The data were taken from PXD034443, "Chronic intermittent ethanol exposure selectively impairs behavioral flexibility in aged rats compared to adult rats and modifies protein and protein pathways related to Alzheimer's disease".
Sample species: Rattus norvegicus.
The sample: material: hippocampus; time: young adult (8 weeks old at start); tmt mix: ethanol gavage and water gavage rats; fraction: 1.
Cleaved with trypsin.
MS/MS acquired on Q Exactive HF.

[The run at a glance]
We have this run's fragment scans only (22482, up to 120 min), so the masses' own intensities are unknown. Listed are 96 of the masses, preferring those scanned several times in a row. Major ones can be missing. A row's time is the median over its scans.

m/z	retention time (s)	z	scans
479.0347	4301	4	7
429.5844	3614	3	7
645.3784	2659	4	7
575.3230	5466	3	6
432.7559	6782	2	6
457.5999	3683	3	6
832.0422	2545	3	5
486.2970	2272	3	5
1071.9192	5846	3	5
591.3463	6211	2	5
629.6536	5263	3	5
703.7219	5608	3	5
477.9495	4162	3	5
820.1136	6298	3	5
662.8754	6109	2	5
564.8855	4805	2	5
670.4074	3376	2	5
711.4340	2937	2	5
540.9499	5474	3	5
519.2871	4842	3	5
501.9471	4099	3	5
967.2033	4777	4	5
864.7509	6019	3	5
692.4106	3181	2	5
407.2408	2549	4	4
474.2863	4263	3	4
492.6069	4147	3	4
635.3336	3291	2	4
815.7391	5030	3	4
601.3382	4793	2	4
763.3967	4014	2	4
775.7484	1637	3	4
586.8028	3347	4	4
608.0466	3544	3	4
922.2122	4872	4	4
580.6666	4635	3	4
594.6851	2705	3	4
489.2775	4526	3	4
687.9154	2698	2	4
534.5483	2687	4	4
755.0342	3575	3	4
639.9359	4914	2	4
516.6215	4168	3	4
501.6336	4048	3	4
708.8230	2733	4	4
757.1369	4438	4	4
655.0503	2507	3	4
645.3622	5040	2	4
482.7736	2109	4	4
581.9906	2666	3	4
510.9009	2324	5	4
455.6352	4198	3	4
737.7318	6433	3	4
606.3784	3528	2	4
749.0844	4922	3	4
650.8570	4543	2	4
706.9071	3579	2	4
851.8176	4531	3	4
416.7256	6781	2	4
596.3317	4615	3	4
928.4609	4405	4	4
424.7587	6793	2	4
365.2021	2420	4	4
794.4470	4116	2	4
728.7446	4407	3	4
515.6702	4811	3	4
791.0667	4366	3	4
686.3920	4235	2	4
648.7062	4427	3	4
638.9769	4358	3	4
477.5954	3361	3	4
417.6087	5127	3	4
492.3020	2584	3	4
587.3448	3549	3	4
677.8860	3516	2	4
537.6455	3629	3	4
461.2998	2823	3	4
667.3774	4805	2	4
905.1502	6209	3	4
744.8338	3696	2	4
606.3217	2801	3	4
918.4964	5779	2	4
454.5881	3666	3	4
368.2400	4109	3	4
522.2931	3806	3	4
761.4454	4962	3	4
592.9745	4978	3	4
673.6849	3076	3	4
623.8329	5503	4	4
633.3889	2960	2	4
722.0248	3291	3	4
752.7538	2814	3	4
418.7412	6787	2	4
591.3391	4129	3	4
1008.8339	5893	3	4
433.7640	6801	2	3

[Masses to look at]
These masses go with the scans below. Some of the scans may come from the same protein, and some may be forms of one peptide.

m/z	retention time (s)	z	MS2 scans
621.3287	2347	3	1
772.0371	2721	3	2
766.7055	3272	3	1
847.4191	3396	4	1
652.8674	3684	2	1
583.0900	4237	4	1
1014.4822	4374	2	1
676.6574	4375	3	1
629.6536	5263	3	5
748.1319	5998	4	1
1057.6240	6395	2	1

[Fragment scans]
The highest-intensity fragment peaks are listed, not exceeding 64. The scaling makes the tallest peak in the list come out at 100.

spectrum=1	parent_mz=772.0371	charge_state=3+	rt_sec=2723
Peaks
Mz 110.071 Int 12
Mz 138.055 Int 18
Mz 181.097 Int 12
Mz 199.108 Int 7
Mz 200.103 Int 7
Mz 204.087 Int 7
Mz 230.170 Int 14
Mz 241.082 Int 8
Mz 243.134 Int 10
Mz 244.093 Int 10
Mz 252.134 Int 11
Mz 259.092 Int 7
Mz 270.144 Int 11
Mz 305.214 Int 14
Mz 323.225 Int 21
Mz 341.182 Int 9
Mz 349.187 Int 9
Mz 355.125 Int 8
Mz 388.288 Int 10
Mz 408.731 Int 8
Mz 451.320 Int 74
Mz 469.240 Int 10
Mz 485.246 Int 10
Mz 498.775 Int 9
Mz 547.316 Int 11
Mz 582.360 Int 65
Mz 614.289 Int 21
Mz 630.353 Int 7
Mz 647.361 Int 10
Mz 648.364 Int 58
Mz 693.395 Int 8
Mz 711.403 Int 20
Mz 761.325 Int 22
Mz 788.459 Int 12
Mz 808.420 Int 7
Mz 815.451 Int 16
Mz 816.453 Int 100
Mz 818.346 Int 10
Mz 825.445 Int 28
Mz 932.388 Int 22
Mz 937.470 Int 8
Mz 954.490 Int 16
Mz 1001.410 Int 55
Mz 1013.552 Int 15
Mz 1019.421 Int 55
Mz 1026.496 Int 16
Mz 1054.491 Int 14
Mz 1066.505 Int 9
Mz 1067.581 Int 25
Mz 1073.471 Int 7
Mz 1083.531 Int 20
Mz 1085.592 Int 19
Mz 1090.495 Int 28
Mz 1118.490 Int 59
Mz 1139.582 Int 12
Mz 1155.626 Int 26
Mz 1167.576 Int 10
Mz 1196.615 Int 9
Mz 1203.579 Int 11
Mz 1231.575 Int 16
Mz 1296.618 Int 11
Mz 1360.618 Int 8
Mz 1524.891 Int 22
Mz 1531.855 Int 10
Ion assignments:
451.320: y1 +K[+304.2071]
582.360: y2 +M
711.403: y3 +E
825.445: y4 +N
954.490: y5 +E
1083.531: y6 +E
1196.615: y7 +I
485.246: b4
614.289: b5 +E
761.325: b6 +M[+15.9949]
818.346: b7 +G
932.388: b8 +N
1019.421: b9 +S
1118.490: b10 +V
1231.575: b11 +I
1360.618: b12 +E
693.395: y3-H2O
808.420: y4-NH3
937.470: y5-NH3
1066.505: y6-NH3
1001.410: b9-H2O
1054.491: b10-CH4SO
1167.576: b11-CH4SO
1296.618: b12-CH4SO
1090.495: a10
1203.579: a11
241.082: internal EE-H2O
243.134: internal IE
244.093: internal EN
259.092: internal EE
305.214: whole tag
Leading candidate: NRDVEM[+15.9949]GNSVIEENEMK[+304.2071] [almost certain]
From: Excitatory amino acid transporter 1 (Slc1a3, P24942)

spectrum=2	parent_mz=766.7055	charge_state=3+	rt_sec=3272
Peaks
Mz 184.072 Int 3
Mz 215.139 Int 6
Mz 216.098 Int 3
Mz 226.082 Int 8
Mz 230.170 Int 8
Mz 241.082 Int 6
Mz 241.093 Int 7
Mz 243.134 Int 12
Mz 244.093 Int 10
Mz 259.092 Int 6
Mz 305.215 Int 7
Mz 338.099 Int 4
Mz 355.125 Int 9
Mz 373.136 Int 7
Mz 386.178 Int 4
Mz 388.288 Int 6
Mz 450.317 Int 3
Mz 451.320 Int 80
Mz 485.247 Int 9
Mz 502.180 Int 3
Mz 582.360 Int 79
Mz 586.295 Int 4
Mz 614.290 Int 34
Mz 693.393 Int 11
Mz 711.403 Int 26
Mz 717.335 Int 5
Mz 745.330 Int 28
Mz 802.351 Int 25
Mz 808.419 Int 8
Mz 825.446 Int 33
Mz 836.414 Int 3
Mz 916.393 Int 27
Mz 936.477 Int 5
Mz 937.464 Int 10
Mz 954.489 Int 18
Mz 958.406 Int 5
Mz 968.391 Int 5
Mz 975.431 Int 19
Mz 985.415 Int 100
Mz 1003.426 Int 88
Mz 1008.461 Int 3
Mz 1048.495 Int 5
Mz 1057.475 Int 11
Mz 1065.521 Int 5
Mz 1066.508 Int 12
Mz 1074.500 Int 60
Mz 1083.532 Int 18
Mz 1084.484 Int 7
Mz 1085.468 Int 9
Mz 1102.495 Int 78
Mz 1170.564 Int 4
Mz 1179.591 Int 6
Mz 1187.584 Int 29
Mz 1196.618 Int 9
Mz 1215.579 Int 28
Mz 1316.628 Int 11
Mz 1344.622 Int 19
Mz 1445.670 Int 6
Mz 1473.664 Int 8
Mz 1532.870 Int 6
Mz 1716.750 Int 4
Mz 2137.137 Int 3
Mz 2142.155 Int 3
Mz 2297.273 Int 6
Relative to scan 1, the neutral mass is about 15.99 Da lighter. The peaks in common include that scan's b5, y1, y2, y3, y4, y5, y6 and y7. Shifted by that mass: that scan's b6 to 745.330, b7 to 802.351, b8 to 916.393, b9 to 1003.426, b10 to 1102.495.
Ion assignments:
451.320: y1 +K[+304.2071]
582.360: y2 +M
711.403: y3 +E
825.446: y4 +N
954.489: y5 +E
1083.532: y6 +E
1196.618: y7 +I
386.178: b3 +NRD
485.247: b4 +V
614.290: b5 +E
745.330: b6 +M
802.351: b7 +G
916.393: b8 +N
1003.426: b9 +S
1102.495: b10 +V
1215.579: b11 +I
1344.622: b12 +E
1473.664: b13 +E
1716.750: b15 +NE
693.393: y3-H2O
808.419: y4-NH3
936.477: y5-H2O
937.464: y5-NH3
1065.521: y6-H2O
1066.508: y6-NH3
1179.591: y7-NH3
985.415: b9-H2O
1084.484: b10-H2O
1085.468: b10-NH3
586.295: a5
717.335: a6
975.431: a9
1074.500: a10
1187.584: a11
1316.628: a12
1445.670: a13
215.139: internal IE-CO
216.098: internal EN-CO
226.082: internal EN-H2O
241.082: internal EE-H2O
243.134: internal IE
244.093: internal EN
259.092: internal EE
355.125: internal EEN-H2O
373.136: internal EEN
502.180: internal EENE
305.215: whole tag
Leading candidate: NRDVEMGNSVIEENEMK[+304.2071] [almost certain]
From: Excitatory amino acid transporter 1 (Slc1a3, P24942)

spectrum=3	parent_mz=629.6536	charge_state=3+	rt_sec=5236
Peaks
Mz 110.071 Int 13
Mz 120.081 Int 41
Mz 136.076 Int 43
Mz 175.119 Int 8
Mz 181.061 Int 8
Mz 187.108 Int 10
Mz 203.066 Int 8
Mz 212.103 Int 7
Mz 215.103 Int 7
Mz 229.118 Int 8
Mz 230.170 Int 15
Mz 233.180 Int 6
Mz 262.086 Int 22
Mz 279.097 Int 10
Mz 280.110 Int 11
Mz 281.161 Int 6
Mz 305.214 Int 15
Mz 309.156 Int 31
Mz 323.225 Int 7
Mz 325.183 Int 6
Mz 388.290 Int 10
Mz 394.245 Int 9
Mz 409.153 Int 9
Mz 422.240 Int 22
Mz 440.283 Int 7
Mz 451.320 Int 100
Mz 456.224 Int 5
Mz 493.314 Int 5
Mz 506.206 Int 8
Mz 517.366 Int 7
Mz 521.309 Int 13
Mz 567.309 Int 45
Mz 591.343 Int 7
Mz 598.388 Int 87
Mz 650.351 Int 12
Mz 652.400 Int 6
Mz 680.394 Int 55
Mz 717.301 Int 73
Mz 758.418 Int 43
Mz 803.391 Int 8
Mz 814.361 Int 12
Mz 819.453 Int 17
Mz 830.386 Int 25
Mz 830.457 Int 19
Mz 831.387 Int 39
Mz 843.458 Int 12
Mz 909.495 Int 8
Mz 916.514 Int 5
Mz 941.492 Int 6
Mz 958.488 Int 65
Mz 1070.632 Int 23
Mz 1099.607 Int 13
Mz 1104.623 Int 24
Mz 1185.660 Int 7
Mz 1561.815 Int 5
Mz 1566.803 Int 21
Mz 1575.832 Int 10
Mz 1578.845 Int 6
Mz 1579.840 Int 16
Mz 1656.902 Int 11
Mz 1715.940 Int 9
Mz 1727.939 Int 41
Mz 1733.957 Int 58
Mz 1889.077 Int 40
Ion assignments:
451.320: y1 +K[+304.2071]
598.388: y2 +F
758.418: y3 +C[+57.0215]
262.086: b2 +NM[+15.9949]
409.153: b3 +F
506.206: b4 +P
717.301: b6 +PN
830.386: b7 +L
309.156: internal PPN
422.240: internal PPNL
456.224: internal FPPN
521.309: internal PPNLV
650.351: internal PPNLVE
120.081: F immonium
305.214: whole tag
Leading candidate: NM[+15.9949]FPPNLVEAC[+57.0215]FK[+304.2071] [almost certain]
From: Excitatory amino acid transporter 1 (Slc1a3, P24942) (or a close relative)

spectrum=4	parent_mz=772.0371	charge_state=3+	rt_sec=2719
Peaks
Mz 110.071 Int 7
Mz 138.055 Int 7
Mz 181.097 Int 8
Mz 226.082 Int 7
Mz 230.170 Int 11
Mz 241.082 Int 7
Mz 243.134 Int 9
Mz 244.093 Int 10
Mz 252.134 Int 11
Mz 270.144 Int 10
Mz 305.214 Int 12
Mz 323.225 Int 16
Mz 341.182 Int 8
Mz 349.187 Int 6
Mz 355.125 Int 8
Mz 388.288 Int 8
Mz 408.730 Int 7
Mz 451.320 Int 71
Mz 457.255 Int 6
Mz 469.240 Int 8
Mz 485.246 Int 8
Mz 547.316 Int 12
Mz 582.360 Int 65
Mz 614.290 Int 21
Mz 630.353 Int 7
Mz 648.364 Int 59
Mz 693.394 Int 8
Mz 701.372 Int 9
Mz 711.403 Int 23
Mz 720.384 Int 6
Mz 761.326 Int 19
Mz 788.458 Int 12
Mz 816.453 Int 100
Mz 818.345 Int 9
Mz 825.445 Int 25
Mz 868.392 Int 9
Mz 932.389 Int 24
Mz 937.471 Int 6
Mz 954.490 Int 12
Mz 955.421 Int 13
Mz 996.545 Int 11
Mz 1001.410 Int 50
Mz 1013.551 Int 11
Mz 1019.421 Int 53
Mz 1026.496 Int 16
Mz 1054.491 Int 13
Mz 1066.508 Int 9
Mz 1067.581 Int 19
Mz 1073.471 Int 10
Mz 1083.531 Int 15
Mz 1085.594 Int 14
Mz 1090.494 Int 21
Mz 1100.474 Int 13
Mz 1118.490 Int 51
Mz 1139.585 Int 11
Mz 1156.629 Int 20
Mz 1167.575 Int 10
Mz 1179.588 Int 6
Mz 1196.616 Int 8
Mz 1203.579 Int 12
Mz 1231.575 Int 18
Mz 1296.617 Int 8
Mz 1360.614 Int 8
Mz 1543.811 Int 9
Same precursor as scan 1 and at about the same time. Shared peaks include scan 1's b12, y1, y2, y3, y4, y5, y6 and y7.
Ion assignments:
451.320: y1 +K[+304.2071]
582.360: y2 +M
711.403: y3 +E
825.445: y4 +N
954.490: y5 +E
1083.531: y6 +E
1196.616: y7 +I
485.246: b4
614.290: b5 +E
761.326: b6 +M[+15.9949]
818.345: b7 +G
932.389: b8 +N
1019.421: b9 +S
1118.490: b10 +V
1231.575: b11 +I
1360.614: b12 +E
693.394: y3-H2O
1066.508: y6-NH3
1179.588: y7-NH3
868.392: b8-CH4SO
955.421: b9-CH4SO
1001.410: b9-H2O
1054.491: b10-CH4SO
1100.474: b10-H2O
1167.575: b11-CH4SO
1296.617: b12-CH4SO
457.255: a4
1090.494: a10
1203.579: a11
226.082: internal EN-H2O
243.134: internal IE
244.093: internal EN
305.214: whole tag
Leading candidate: NRDVEM[+15.9949]GNSVIEENEMK[+304.2071] [almost certain]
From: Excitatory amino acid transporter 1 (Slc1a3, P24942)

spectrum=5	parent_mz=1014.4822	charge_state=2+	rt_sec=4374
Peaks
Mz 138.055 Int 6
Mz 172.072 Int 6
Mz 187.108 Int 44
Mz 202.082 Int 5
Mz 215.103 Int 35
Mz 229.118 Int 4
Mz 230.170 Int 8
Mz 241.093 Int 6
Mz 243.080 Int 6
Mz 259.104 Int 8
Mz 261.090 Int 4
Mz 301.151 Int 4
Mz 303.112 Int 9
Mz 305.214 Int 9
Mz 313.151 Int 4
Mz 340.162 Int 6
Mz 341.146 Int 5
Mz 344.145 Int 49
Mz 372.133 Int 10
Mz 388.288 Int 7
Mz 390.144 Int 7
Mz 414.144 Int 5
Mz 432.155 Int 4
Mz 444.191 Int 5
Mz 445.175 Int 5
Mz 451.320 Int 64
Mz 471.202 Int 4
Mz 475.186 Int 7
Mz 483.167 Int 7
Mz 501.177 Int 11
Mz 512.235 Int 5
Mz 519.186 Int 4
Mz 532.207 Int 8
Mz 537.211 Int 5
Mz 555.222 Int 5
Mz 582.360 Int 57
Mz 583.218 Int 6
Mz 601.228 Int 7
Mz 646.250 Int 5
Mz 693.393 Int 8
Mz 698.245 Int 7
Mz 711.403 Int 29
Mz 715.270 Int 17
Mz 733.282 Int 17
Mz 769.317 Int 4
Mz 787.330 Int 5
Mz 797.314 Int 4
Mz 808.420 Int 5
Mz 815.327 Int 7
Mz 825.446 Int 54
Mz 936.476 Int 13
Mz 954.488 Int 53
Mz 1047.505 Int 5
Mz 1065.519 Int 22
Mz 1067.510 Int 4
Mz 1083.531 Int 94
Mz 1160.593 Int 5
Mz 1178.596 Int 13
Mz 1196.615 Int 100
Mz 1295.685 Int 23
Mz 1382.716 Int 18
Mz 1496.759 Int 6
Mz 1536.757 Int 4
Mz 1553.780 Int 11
Relative to scan 2, the neutral mass is about 270.14 Da lighter. The peaks in common include scan 2's y1, y2, y3, y4, y5, y6 and y7. Shifted by that mass: scan 2's b4 to 215.103 (b2 here), b5 to 344.145 (b3 here), b6 to 475.186 (b4 here), b7 to 532.207 (b5 here), b8 to 646.250 (b6 here).
Ion assignments:
451.320: y1 +K[+304.2071]
582.360: y2 +M
711.403: y3 +E
825.446: y4 +N
954.488: y5 +E
1083.531: y6 +E
1196.615: y7 +I
1295.685: y8 +V
1382.716: y9 +S
1496.759: y10 +N
1553.780: y11 +G
215.103: b2 +DV
344.145: b3 +E
475.186: b4 +M
532.207: b5 +G
646.250: b6 +N
733.282: b7 +S
693.393: y3-H2O
808.420: y4-NH3
936.476: y5-H2O
1065.519: y6-H2O
1178.596: y7-H2O
1536.757: y11-NH3
715.270: b7-H2O
815.327: b8-NH3
187.108: a2
172.072: internal GN
202.082: internal NS
229.118: internal VE
241.093: internal GNS-H2O
243.080: internal EM-H2O
259.104: internal GNS
261.090: internal EM
301.151: internal NSV
303.112: internal MGN
390.144: internal MGNS
432.155: internal EMGN
305.214: whole tag
Leading candidate: DVEMGNSVIEENEMK[+304.2071] [almost certain]
From: Excitatory amino acid transporter 1 (Slc1a3, P24942)

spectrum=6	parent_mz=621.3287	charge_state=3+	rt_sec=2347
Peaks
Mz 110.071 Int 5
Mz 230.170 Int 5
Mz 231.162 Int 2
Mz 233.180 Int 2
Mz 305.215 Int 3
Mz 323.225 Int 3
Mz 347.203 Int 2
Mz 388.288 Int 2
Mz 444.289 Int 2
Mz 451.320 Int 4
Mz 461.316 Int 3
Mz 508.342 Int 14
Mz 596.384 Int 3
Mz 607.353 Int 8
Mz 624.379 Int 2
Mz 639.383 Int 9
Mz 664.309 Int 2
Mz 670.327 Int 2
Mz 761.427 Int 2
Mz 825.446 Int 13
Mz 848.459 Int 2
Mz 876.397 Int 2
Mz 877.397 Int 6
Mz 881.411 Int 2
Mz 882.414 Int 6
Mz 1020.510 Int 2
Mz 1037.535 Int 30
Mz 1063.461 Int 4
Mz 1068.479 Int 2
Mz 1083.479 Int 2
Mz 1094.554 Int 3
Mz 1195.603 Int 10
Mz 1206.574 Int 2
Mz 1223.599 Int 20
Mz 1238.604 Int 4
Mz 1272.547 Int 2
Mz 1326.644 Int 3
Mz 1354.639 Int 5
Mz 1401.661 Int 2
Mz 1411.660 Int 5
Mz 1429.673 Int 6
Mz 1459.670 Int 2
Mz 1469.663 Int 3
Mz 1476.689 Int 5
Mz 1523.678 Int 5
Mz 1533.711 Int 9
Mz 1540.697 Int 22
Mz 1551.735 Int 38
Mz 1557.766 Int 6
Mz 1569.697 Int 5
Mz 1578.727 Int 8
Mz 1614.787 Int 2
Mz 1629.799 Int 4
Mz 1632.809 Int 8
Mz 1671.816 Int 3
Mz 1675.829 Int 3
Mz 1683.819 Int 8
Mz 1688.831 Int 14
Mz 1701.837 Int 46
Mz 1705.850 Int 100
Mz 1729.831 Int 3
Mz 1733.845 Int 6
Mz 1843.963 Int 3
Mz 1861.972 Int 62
Ion assignments:
451.320: y1 +K[+304.2071]
508.342: y2 +G
639.383: y3 +M
825.446: y5 +GE
1238.604: y10
1401.661: y11 +Y
461.316: b1 +[+304.2071]-R
231.162: b1(2+)
624.379: b2 +Y
1037.535: b7
1094.554: b8 +G
1223.599: b9 +E
1354.639: b10 +M
1411.660: b11 +G
607.353: b2-NH3
761.427: b4-NH3
848.459: b5-NH3
1020.510: b7-NH3
1206.574: b9-NH3
596.384: a2
1195.603: a9
1326.644: a10
1861.972: precursor
305.215: whole tag
Leading candidate: [+304.2071]-RYPGSGDGEMGK[+304.2071] [almost certain]
From: GDP-mannose 4,6 dehydratase (Gmds, F7FFK9)

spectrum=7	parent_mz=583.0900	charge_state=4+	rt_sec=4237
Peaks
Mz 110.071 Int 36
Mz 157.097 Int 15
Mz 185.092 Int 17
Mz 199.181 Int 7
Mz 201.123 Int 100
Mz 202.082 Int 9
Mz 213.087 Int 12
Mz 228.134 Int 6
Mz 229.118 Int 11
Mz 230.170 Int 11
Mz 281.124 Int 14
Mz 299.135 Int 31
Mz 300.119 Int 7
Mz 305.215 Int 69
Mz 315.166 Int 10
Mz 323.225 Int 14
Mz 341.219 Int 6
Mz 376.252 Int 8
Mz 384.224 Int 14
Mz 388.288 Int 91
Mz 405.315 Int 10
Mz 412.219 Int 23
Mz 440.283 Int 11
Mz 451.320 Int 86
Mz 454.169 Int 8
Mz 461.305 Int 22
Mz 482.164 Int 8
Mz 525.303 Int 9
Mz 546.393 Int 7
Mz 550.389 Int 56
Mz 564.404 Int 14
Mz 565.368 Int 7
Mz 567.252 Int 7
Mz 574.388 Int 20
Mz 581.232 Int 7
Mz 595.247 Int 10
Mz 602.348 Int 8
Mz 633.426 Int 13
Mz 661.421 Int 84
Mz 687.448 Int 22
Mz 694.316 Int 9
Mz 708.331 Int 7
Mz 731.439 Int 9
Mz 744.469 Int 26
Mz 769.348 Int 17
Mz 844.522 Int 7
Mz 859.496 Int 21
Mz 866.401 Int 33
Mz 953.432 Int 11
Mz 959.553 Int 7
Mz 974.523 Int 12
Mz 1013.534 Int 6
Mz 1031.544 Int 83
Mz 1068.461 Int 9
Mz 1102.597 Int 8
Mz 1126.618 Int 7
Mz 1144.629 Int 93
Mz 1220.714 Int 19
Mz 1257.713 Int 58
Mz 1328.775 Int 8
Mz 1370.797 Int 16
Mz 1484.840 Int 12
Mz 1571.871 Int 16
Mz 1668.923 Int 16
Ion assignments:
451.320: y1 +K[+304.2071]
550.389: y2 +V
687.448: y3 +H
744.469: y4 +G
859.496: y5 +D
974.523: y6 +D
1031.544: y7 +G
1144.629: y8 +L
1257.713: y9 +L
1370.797: y10 +L
1484.840: y11 +N
1571.871: y12 +S
1668.923: y13 +P
229.118: b2 +DI
661.421: b3 +K[+304.2071]
959.553: b6 +PSN
1013.534: y7-H2O
1126.618: y8-H2O
201.123: a2
633.426: a3
157.097: internal PS-CO
185.092: internal PS
202.082: internal SN
228.134: internal NL
281.124: internal PSN-H2O
299.135: internal PSN
315.166: internal SNL
341.219: internal NLL
412.219: internal PSNL
525.303: internal PSNLL
546.393: internal IK[+304.2071]
731.439: internal K[+304.2071]PSN
110.071: H immonium
305.215: whole tag
Leading candidate: DIK[+304.2071]PSNLLLGDDGHVK[+304.2071] [almost certain]
From: Calcium/calmodulin-dependent protein kinase kinase 1 (Camkk1, P97756)

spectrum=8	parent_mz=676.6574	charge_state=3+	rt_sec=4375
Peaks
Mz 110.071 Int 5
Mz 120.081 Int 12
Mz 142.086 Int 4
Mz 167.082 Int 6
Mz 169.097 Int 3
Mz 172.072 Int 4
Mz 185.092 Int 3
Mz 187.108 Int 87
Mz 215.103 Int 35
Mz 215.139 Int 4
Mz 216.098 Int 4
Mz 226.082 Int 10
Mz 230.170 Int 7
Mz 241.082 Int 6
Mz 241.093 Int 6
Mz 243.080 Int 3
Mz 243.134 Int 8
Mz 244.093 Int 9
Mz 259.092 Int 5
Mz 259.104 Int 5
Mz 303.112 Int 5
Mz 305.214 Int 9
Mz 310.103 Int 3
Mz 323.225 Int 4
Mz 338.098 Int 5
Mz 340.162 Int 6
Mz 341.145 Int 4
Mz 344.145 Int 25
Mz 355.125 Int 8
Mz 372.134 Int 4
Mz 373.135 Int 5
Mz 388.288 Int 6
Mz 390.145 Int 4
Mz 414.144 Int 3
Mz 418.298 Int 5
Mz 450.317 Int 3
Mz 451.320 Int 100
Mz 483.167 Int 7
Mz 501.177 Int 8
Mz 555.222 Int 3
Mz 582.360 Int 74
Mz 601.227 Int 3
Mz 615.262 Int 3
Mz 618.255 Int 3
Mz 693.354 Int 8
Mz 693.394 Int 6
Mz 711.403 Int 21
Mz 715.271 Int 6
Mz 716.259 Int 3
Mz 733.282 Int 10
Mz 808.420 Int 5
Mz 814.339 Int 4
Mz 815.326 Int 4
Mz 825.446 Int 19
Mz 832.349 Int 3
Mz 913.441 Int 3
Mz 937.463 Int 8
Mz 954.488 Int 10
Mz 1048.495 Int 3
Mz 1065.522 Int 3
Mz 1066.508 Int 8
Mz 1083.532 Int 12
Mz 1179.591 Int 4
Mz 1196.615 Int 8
The same neutral mass as scan 5, in a different charge state and at about the same time. The peaks in common include that scan's b7, y1, y2, y3, y4, y5, y6 and y7.
Ion assignments:
451.320: y1 +K[+304.2071]
582.360: y2 +M
711.403: y3 +E
825.446: y4 +N
954.488: y5 +E
1083.532: y6 +E
1196.615: y7 +I
215.103: b2 +DV
344.145: b3 +E
733.282: b7
832.349: b8 +V
693.394: y3-H2O
808.420: y4-NH3
937.463: y5-NH3
1065.522: y6-H2O
1066.508: y6-NH3
1179.591: y7-NH3
715.271: b7-H2O
716.259: b7-NH3
814.339: b8-H2O
815.326: b8-NH3
187.108: a2
172.072: internal GN
215.139: internal IE-CO
216.098: internal EN-CO
226.082: internal EN-H2O
241.082: internal EE-H2O
241.093: internal GNS-H2O
243.134: internal IE
244.093: internal EN
259.092: internal EE
259.104: internal GNS
303.112: internal MGN
355.125: internal EEN-H2O
373.135: internal EEN
390.145: internal MGNS
305.214: whole tag
Leading candidate: DVEMGNSVIEENEMK[+304.2071] [almost certain]
From: Excitatory amino acid transporter 1 (Slc1a3, P24942)

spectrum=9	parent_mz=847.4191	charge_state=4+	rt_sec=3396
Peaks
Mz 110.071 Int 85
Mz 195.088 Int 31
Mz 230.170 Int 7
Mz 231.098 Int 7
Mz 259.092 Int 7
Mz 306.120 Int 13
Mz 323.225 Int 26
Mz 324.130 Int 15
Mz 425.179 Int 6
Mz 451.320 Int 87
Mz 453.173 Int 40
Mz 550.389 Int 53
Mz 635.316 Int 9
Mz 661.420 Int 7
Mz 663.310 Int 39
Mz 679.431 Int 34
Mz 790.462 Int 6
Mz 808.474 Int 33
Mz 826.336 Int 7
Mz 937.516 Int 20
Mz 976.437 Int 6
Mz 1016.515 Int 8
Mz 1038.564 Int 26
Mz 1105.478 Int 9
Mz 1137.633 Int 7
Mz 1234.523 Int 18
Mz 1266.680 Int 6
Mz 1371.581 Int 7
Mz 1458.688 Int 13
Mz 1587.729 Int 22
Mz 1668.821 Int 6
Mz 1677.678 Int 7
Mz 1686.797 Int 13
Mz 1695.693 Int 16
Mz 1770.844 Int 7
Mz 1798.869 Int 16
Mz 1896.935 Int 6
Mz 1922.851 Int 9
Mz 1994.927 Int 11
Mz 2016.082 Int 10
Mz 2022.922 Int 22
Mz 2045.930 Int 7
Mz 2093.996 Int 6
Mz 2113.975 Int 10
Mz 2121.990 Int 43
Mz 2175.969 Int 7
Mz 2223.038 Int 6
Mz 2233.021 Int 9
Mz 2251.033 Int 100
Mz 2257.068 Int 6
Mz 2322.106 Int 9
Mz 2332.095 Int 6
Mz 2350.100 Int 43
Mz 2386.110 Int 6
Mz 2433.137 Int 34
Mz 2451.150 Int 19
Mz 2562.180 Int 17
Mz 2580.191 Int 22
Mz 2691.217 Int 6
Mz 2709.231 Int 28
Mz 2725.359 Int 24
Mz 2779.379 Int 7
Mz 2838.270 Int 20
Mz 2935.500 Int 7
Ion assignments:
451.320: y1 +K[+304.2071]
550.389: y2 +V
679.431: y3 +E
808.474: y4 +E
937.516: y5 +E
1038.564: y6 +T
1137.633: y7 +V
1266.680: y8 +E
1922.851: b14
661.420: y3-H2O
790.462: y4-H2O
110.071: H immonium
Leading candidate: [+304.2071]-HGEEPLPSEEEHC[+57.0215]SVVEVTEEEVK[+304.2071] [highly likely]
From: Calcium/calmodulin-dependent protein kinase kinase 1 (Camkk1, P97756)

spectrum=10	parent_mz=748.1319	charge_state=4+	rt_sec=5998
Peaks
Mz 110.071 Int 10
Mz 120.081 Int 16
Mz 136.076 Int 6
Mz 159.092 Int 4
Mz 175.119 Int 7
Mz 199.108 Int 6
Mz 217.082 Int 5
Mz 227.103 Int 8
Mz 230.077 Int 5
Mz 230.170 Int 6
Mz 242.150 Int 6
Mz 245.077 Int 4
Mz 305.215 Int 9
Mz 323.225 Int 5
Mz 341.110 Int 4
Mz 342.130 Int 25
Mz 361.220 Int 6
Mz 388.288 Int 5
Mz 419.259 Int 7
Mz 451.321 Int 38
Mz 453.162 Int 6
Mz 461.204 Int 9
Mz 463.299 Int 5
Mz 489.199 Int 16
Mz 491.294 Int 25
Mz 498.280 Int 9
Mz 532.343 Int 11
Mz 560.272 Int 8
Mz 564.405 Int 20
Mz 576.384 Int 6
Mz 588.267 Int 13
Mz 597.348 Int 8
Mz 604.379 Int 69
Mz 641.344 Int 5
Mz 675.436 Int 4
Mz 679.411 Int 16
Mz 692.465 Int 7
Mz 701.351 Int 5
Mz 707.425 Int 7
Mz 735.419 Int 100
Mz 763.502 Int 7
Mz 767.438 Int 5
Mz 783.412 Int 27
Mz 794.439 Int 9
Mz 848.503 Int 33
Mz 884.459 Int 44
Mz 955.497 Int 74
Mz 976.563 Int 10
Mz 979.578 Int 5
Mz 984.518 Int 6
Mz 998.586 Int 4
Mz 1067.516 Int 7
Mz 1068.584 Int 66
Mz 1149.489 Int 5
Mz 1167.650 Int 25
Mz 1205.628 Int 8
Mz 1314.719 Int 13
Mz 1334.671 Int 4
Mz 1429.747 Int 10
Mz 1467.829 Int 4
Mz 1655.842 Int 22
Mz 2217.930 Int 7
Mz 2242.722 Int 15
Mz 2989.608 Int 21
Ion assignments:
175.119: y1 +R
361.220: y3 +SV
498.280: y4 +H
597.348: y5 +V
783.412: y7 +GE
884.459: y8 +T
955.497: y9 +A
1068.584: y10 +I
1167.650: y11 +V
1314.719: y12 +F
1429.747: y13 +D
1655.842: y15 +PE
491.294: b1 +[+304.2071]-W
604.379: b2 +L
735.419: b3 +M
848.503: b4 +L
976.563: b5 +Q
1205.628: b7 +ND
1334.671: b8 +E
463.299: a1
576.384: a2
707.425: a3
199.108: internal EP-CO
217.082: internal DE-CO
227.103: internal EP
230.077: internal ND
242.150: internal LQ
245.077: internal DE
342.130: internal DEP
489.199: internal PEDF
588.267: internal PEDFV
701.351: internal PEDFVI
110.071: H immonium
120.081: F immonium
159.092: W immonium
305.215: whole tag
Leading candidate: [+304.2071]-WLMLQNDEPEDFVIATGEVHSVR [almost certain]
From: GDP-mannose 4,6 dehydratase (Gmds, F7FFK9)

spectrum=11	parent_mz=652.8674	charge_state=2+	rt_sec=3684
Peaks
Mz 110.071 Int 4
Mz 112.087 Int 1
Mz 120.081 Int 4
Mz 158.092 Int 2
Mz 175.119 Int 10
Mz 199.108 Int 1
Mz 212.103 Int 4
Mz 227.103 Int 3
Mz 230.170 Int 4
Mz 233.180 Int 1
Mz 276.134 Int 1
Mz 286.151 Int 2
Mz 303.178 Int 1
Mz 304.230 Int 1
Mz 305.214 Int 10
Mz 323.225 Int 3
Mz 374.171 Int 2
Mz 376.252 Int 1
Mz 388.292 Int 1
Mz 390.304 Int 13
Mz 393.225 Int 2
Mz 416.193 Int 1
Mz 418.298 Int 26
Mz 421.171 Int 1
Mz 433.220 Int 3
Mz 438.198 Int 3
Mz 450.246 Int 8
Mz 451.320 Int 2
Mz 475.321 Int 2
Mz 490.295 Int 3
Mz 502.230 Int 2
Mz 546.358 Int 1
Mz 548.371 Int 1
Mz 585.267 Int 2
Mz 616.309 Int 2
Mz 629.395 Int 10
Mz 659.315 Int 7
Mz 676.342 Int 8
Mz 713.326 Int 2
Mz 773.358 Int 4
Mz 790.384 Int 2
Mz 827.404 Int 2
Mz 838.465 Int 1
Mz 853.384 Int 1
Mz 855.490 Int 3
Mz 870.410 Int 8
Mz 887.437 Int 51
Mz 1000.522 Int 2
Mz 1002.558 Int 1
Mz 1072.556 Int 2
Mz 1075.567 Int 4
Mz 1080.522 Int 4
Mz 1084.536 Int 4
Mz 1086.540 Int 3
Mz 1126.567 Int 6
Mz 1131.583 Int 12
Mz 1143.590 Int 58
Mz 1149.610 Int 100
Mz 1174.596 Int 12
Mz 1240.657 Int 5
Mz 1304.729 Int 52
Ion assignments:
175.119: y1 +R
303.178: y2 +Q
450.246: y3 +F
676.342: y5 +PE
790.384: y6 +N
887.437: y7 +P
418.298: b1 +[+304.2071]-I
629.395: b3 +PN
855.490: b5 +PE
1002.558: b6 +F
158.092: y1-NH3
286.151: y2-NH3
433.220: y3-NH3
659.315: y5-NH3
773.358: y6-NH3
870.410: y7-NH3
838.465: b5-NH3
390.304: a1
1304.729: precursor
374.171: internal PEF
438.198: internal PNPE
502.230: internal PEFQ
585.267: internal PNPEF
713.326: internal PNPEFQ
112.087: R-NH3 immonium
120.081: F immonium
305.214: whole tag
Leading candidate: [+304.2071]-IPNPEFQR [almost certain]
From: X-ray repair cross complementing 5 (Xrcc5, A0ABK0LB79)

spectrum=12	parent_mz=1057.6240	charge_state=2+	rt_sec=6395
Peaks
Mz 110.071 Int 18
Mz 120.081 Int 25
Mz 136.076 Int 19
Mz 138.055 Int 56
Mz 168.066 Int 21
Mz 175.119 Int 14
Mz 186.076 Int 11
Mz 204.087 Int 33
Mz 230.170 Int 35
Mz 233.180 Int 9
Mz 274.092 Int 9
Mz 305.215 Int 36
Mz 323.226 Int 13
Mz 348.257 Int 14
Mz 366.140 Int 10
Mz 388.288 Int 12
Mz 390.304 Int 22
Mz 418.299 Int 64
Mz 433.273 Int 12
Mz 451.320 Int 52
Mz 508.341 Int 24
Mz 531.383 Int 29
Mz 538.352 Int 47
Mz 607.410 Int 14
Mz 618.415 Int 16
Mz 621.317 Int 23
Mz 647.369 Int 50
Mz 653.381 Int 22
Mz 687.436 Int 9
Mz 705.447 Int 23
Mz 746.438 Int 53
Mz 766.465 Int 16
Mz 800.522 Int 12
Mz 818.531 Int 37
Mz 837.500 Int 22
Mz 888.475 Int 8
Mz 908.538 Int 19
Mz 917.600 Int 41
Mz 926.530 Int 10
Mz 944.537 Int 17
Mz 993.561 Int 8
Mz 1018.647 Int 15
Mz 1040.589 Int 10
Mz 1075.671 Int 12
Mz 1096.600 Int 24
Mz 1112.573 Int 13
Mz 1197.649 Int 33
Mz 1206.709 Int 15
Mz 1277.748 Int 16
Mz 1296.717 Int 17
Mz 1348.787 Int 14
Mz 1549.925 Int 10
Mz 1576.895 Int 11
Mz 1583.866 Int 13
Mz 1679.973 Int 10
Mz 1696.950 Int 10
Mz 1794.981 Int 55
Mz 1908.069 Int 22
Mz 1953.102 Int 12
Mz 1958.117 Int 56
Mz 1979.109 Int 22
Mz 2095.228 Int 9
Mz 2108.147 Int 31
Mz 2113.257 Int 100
Ion assignments:
451.320: y1 +K[+304.2071]
538.352: y2 +S
653.381: y3 +D
766.465: y4 +L
837.500: y5 +A
908.538: y6 +A
1096.600: y8 +GM
1197.649: y9 +T
1296.717: y10 +V
1583.866: y13 +SSL
1696.950: y14 +I
418.299: b1 +[+304.2071]-I
531.383: b2 +I
618.415: b3 +S
705.447: b4 +S
818.531: b5 +L
917.600: b6 +V
1018.647: b7 +T
1075.671: b8 +G
1206.709: b9 +M
1277.748: b10 +A
1348.787: b11 +A
1576.895: b13 +LD
687.436: b4-H2O
800.522: b5-H2O
390.304: a1
305.215: whole tag
Leading candidate: [+304.2071]-IISSLVTGMAALDSK[+304.2071] [almost certain]
From: Excitatory amino acid transporter 1 (Slc1a3, P24942)

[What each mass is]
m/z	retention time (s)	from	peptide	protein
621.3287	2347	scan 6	[+304.2071]-RYPGSGDGEMGK[+304.2071]	Gmds
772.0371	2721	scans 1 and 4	NRDVEM[+15.9949]GNSVIEENEMK[+304.2071]	Slc1a3
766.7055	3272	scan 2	NRDVEMGNSVIEENEMK[+304.2071]	Slc1a3
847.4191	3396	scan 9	[+304.2071]-HGEEPLPSEEEHC[+57.0215]SVVEVTEEEVK[+304.2071]	Camkk1
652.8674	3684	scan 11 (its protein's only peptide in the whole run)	[+304.2071]-IPNPEFQR	Xrcc5 (rests on one peptide)
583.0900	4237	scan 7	DIK[+304.2071]PSNLLLGDDGHVK[+304.2071]	Camkk1
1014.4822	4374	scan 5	DVEMGNSVIEENEMK[+304.2071]	Slc1a3
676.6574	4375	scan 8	DVEMGNSVIEENEMK[+304.2071]	Slc1a3
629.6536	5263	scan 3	NM[+15.9949]FPPNLVEAC[+57.0215]FK[+304.2071]	Slc1a3 (or a close relative)
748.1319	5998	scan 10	[+304.2071]-WLMLQNDEPEDFVIATGEVHSVR	Gmds
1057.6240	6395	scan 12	[+304.2071]-IISSLVTGMAALDSK[+304.2071]	Slc1a3

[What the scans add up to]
- Scans 1, 2, 3, 4, 5, 8 and 12: 4 peptides of Excitatory amino acid transporter 1 (Slc1a3, P24942). These scans cover residues 100-114, 176-188 and 504-520 of its 543 residues. 1 of the peptides could also come from a close relative.
- Scans 6 and 10: 2 peptides of GDP-mannose 4,6 dehydratase (Gmds, F7FFK9). These scans cover residues 10-21 and 260-282 of its 372 residues.
- Scans 7 and 9: 2 peptides of Calcium/calmodulin-dependent protein kinase kinase 1 (Camkk1, P97756). These scans cover residues 275-290 and 412-435 of its 505 residues.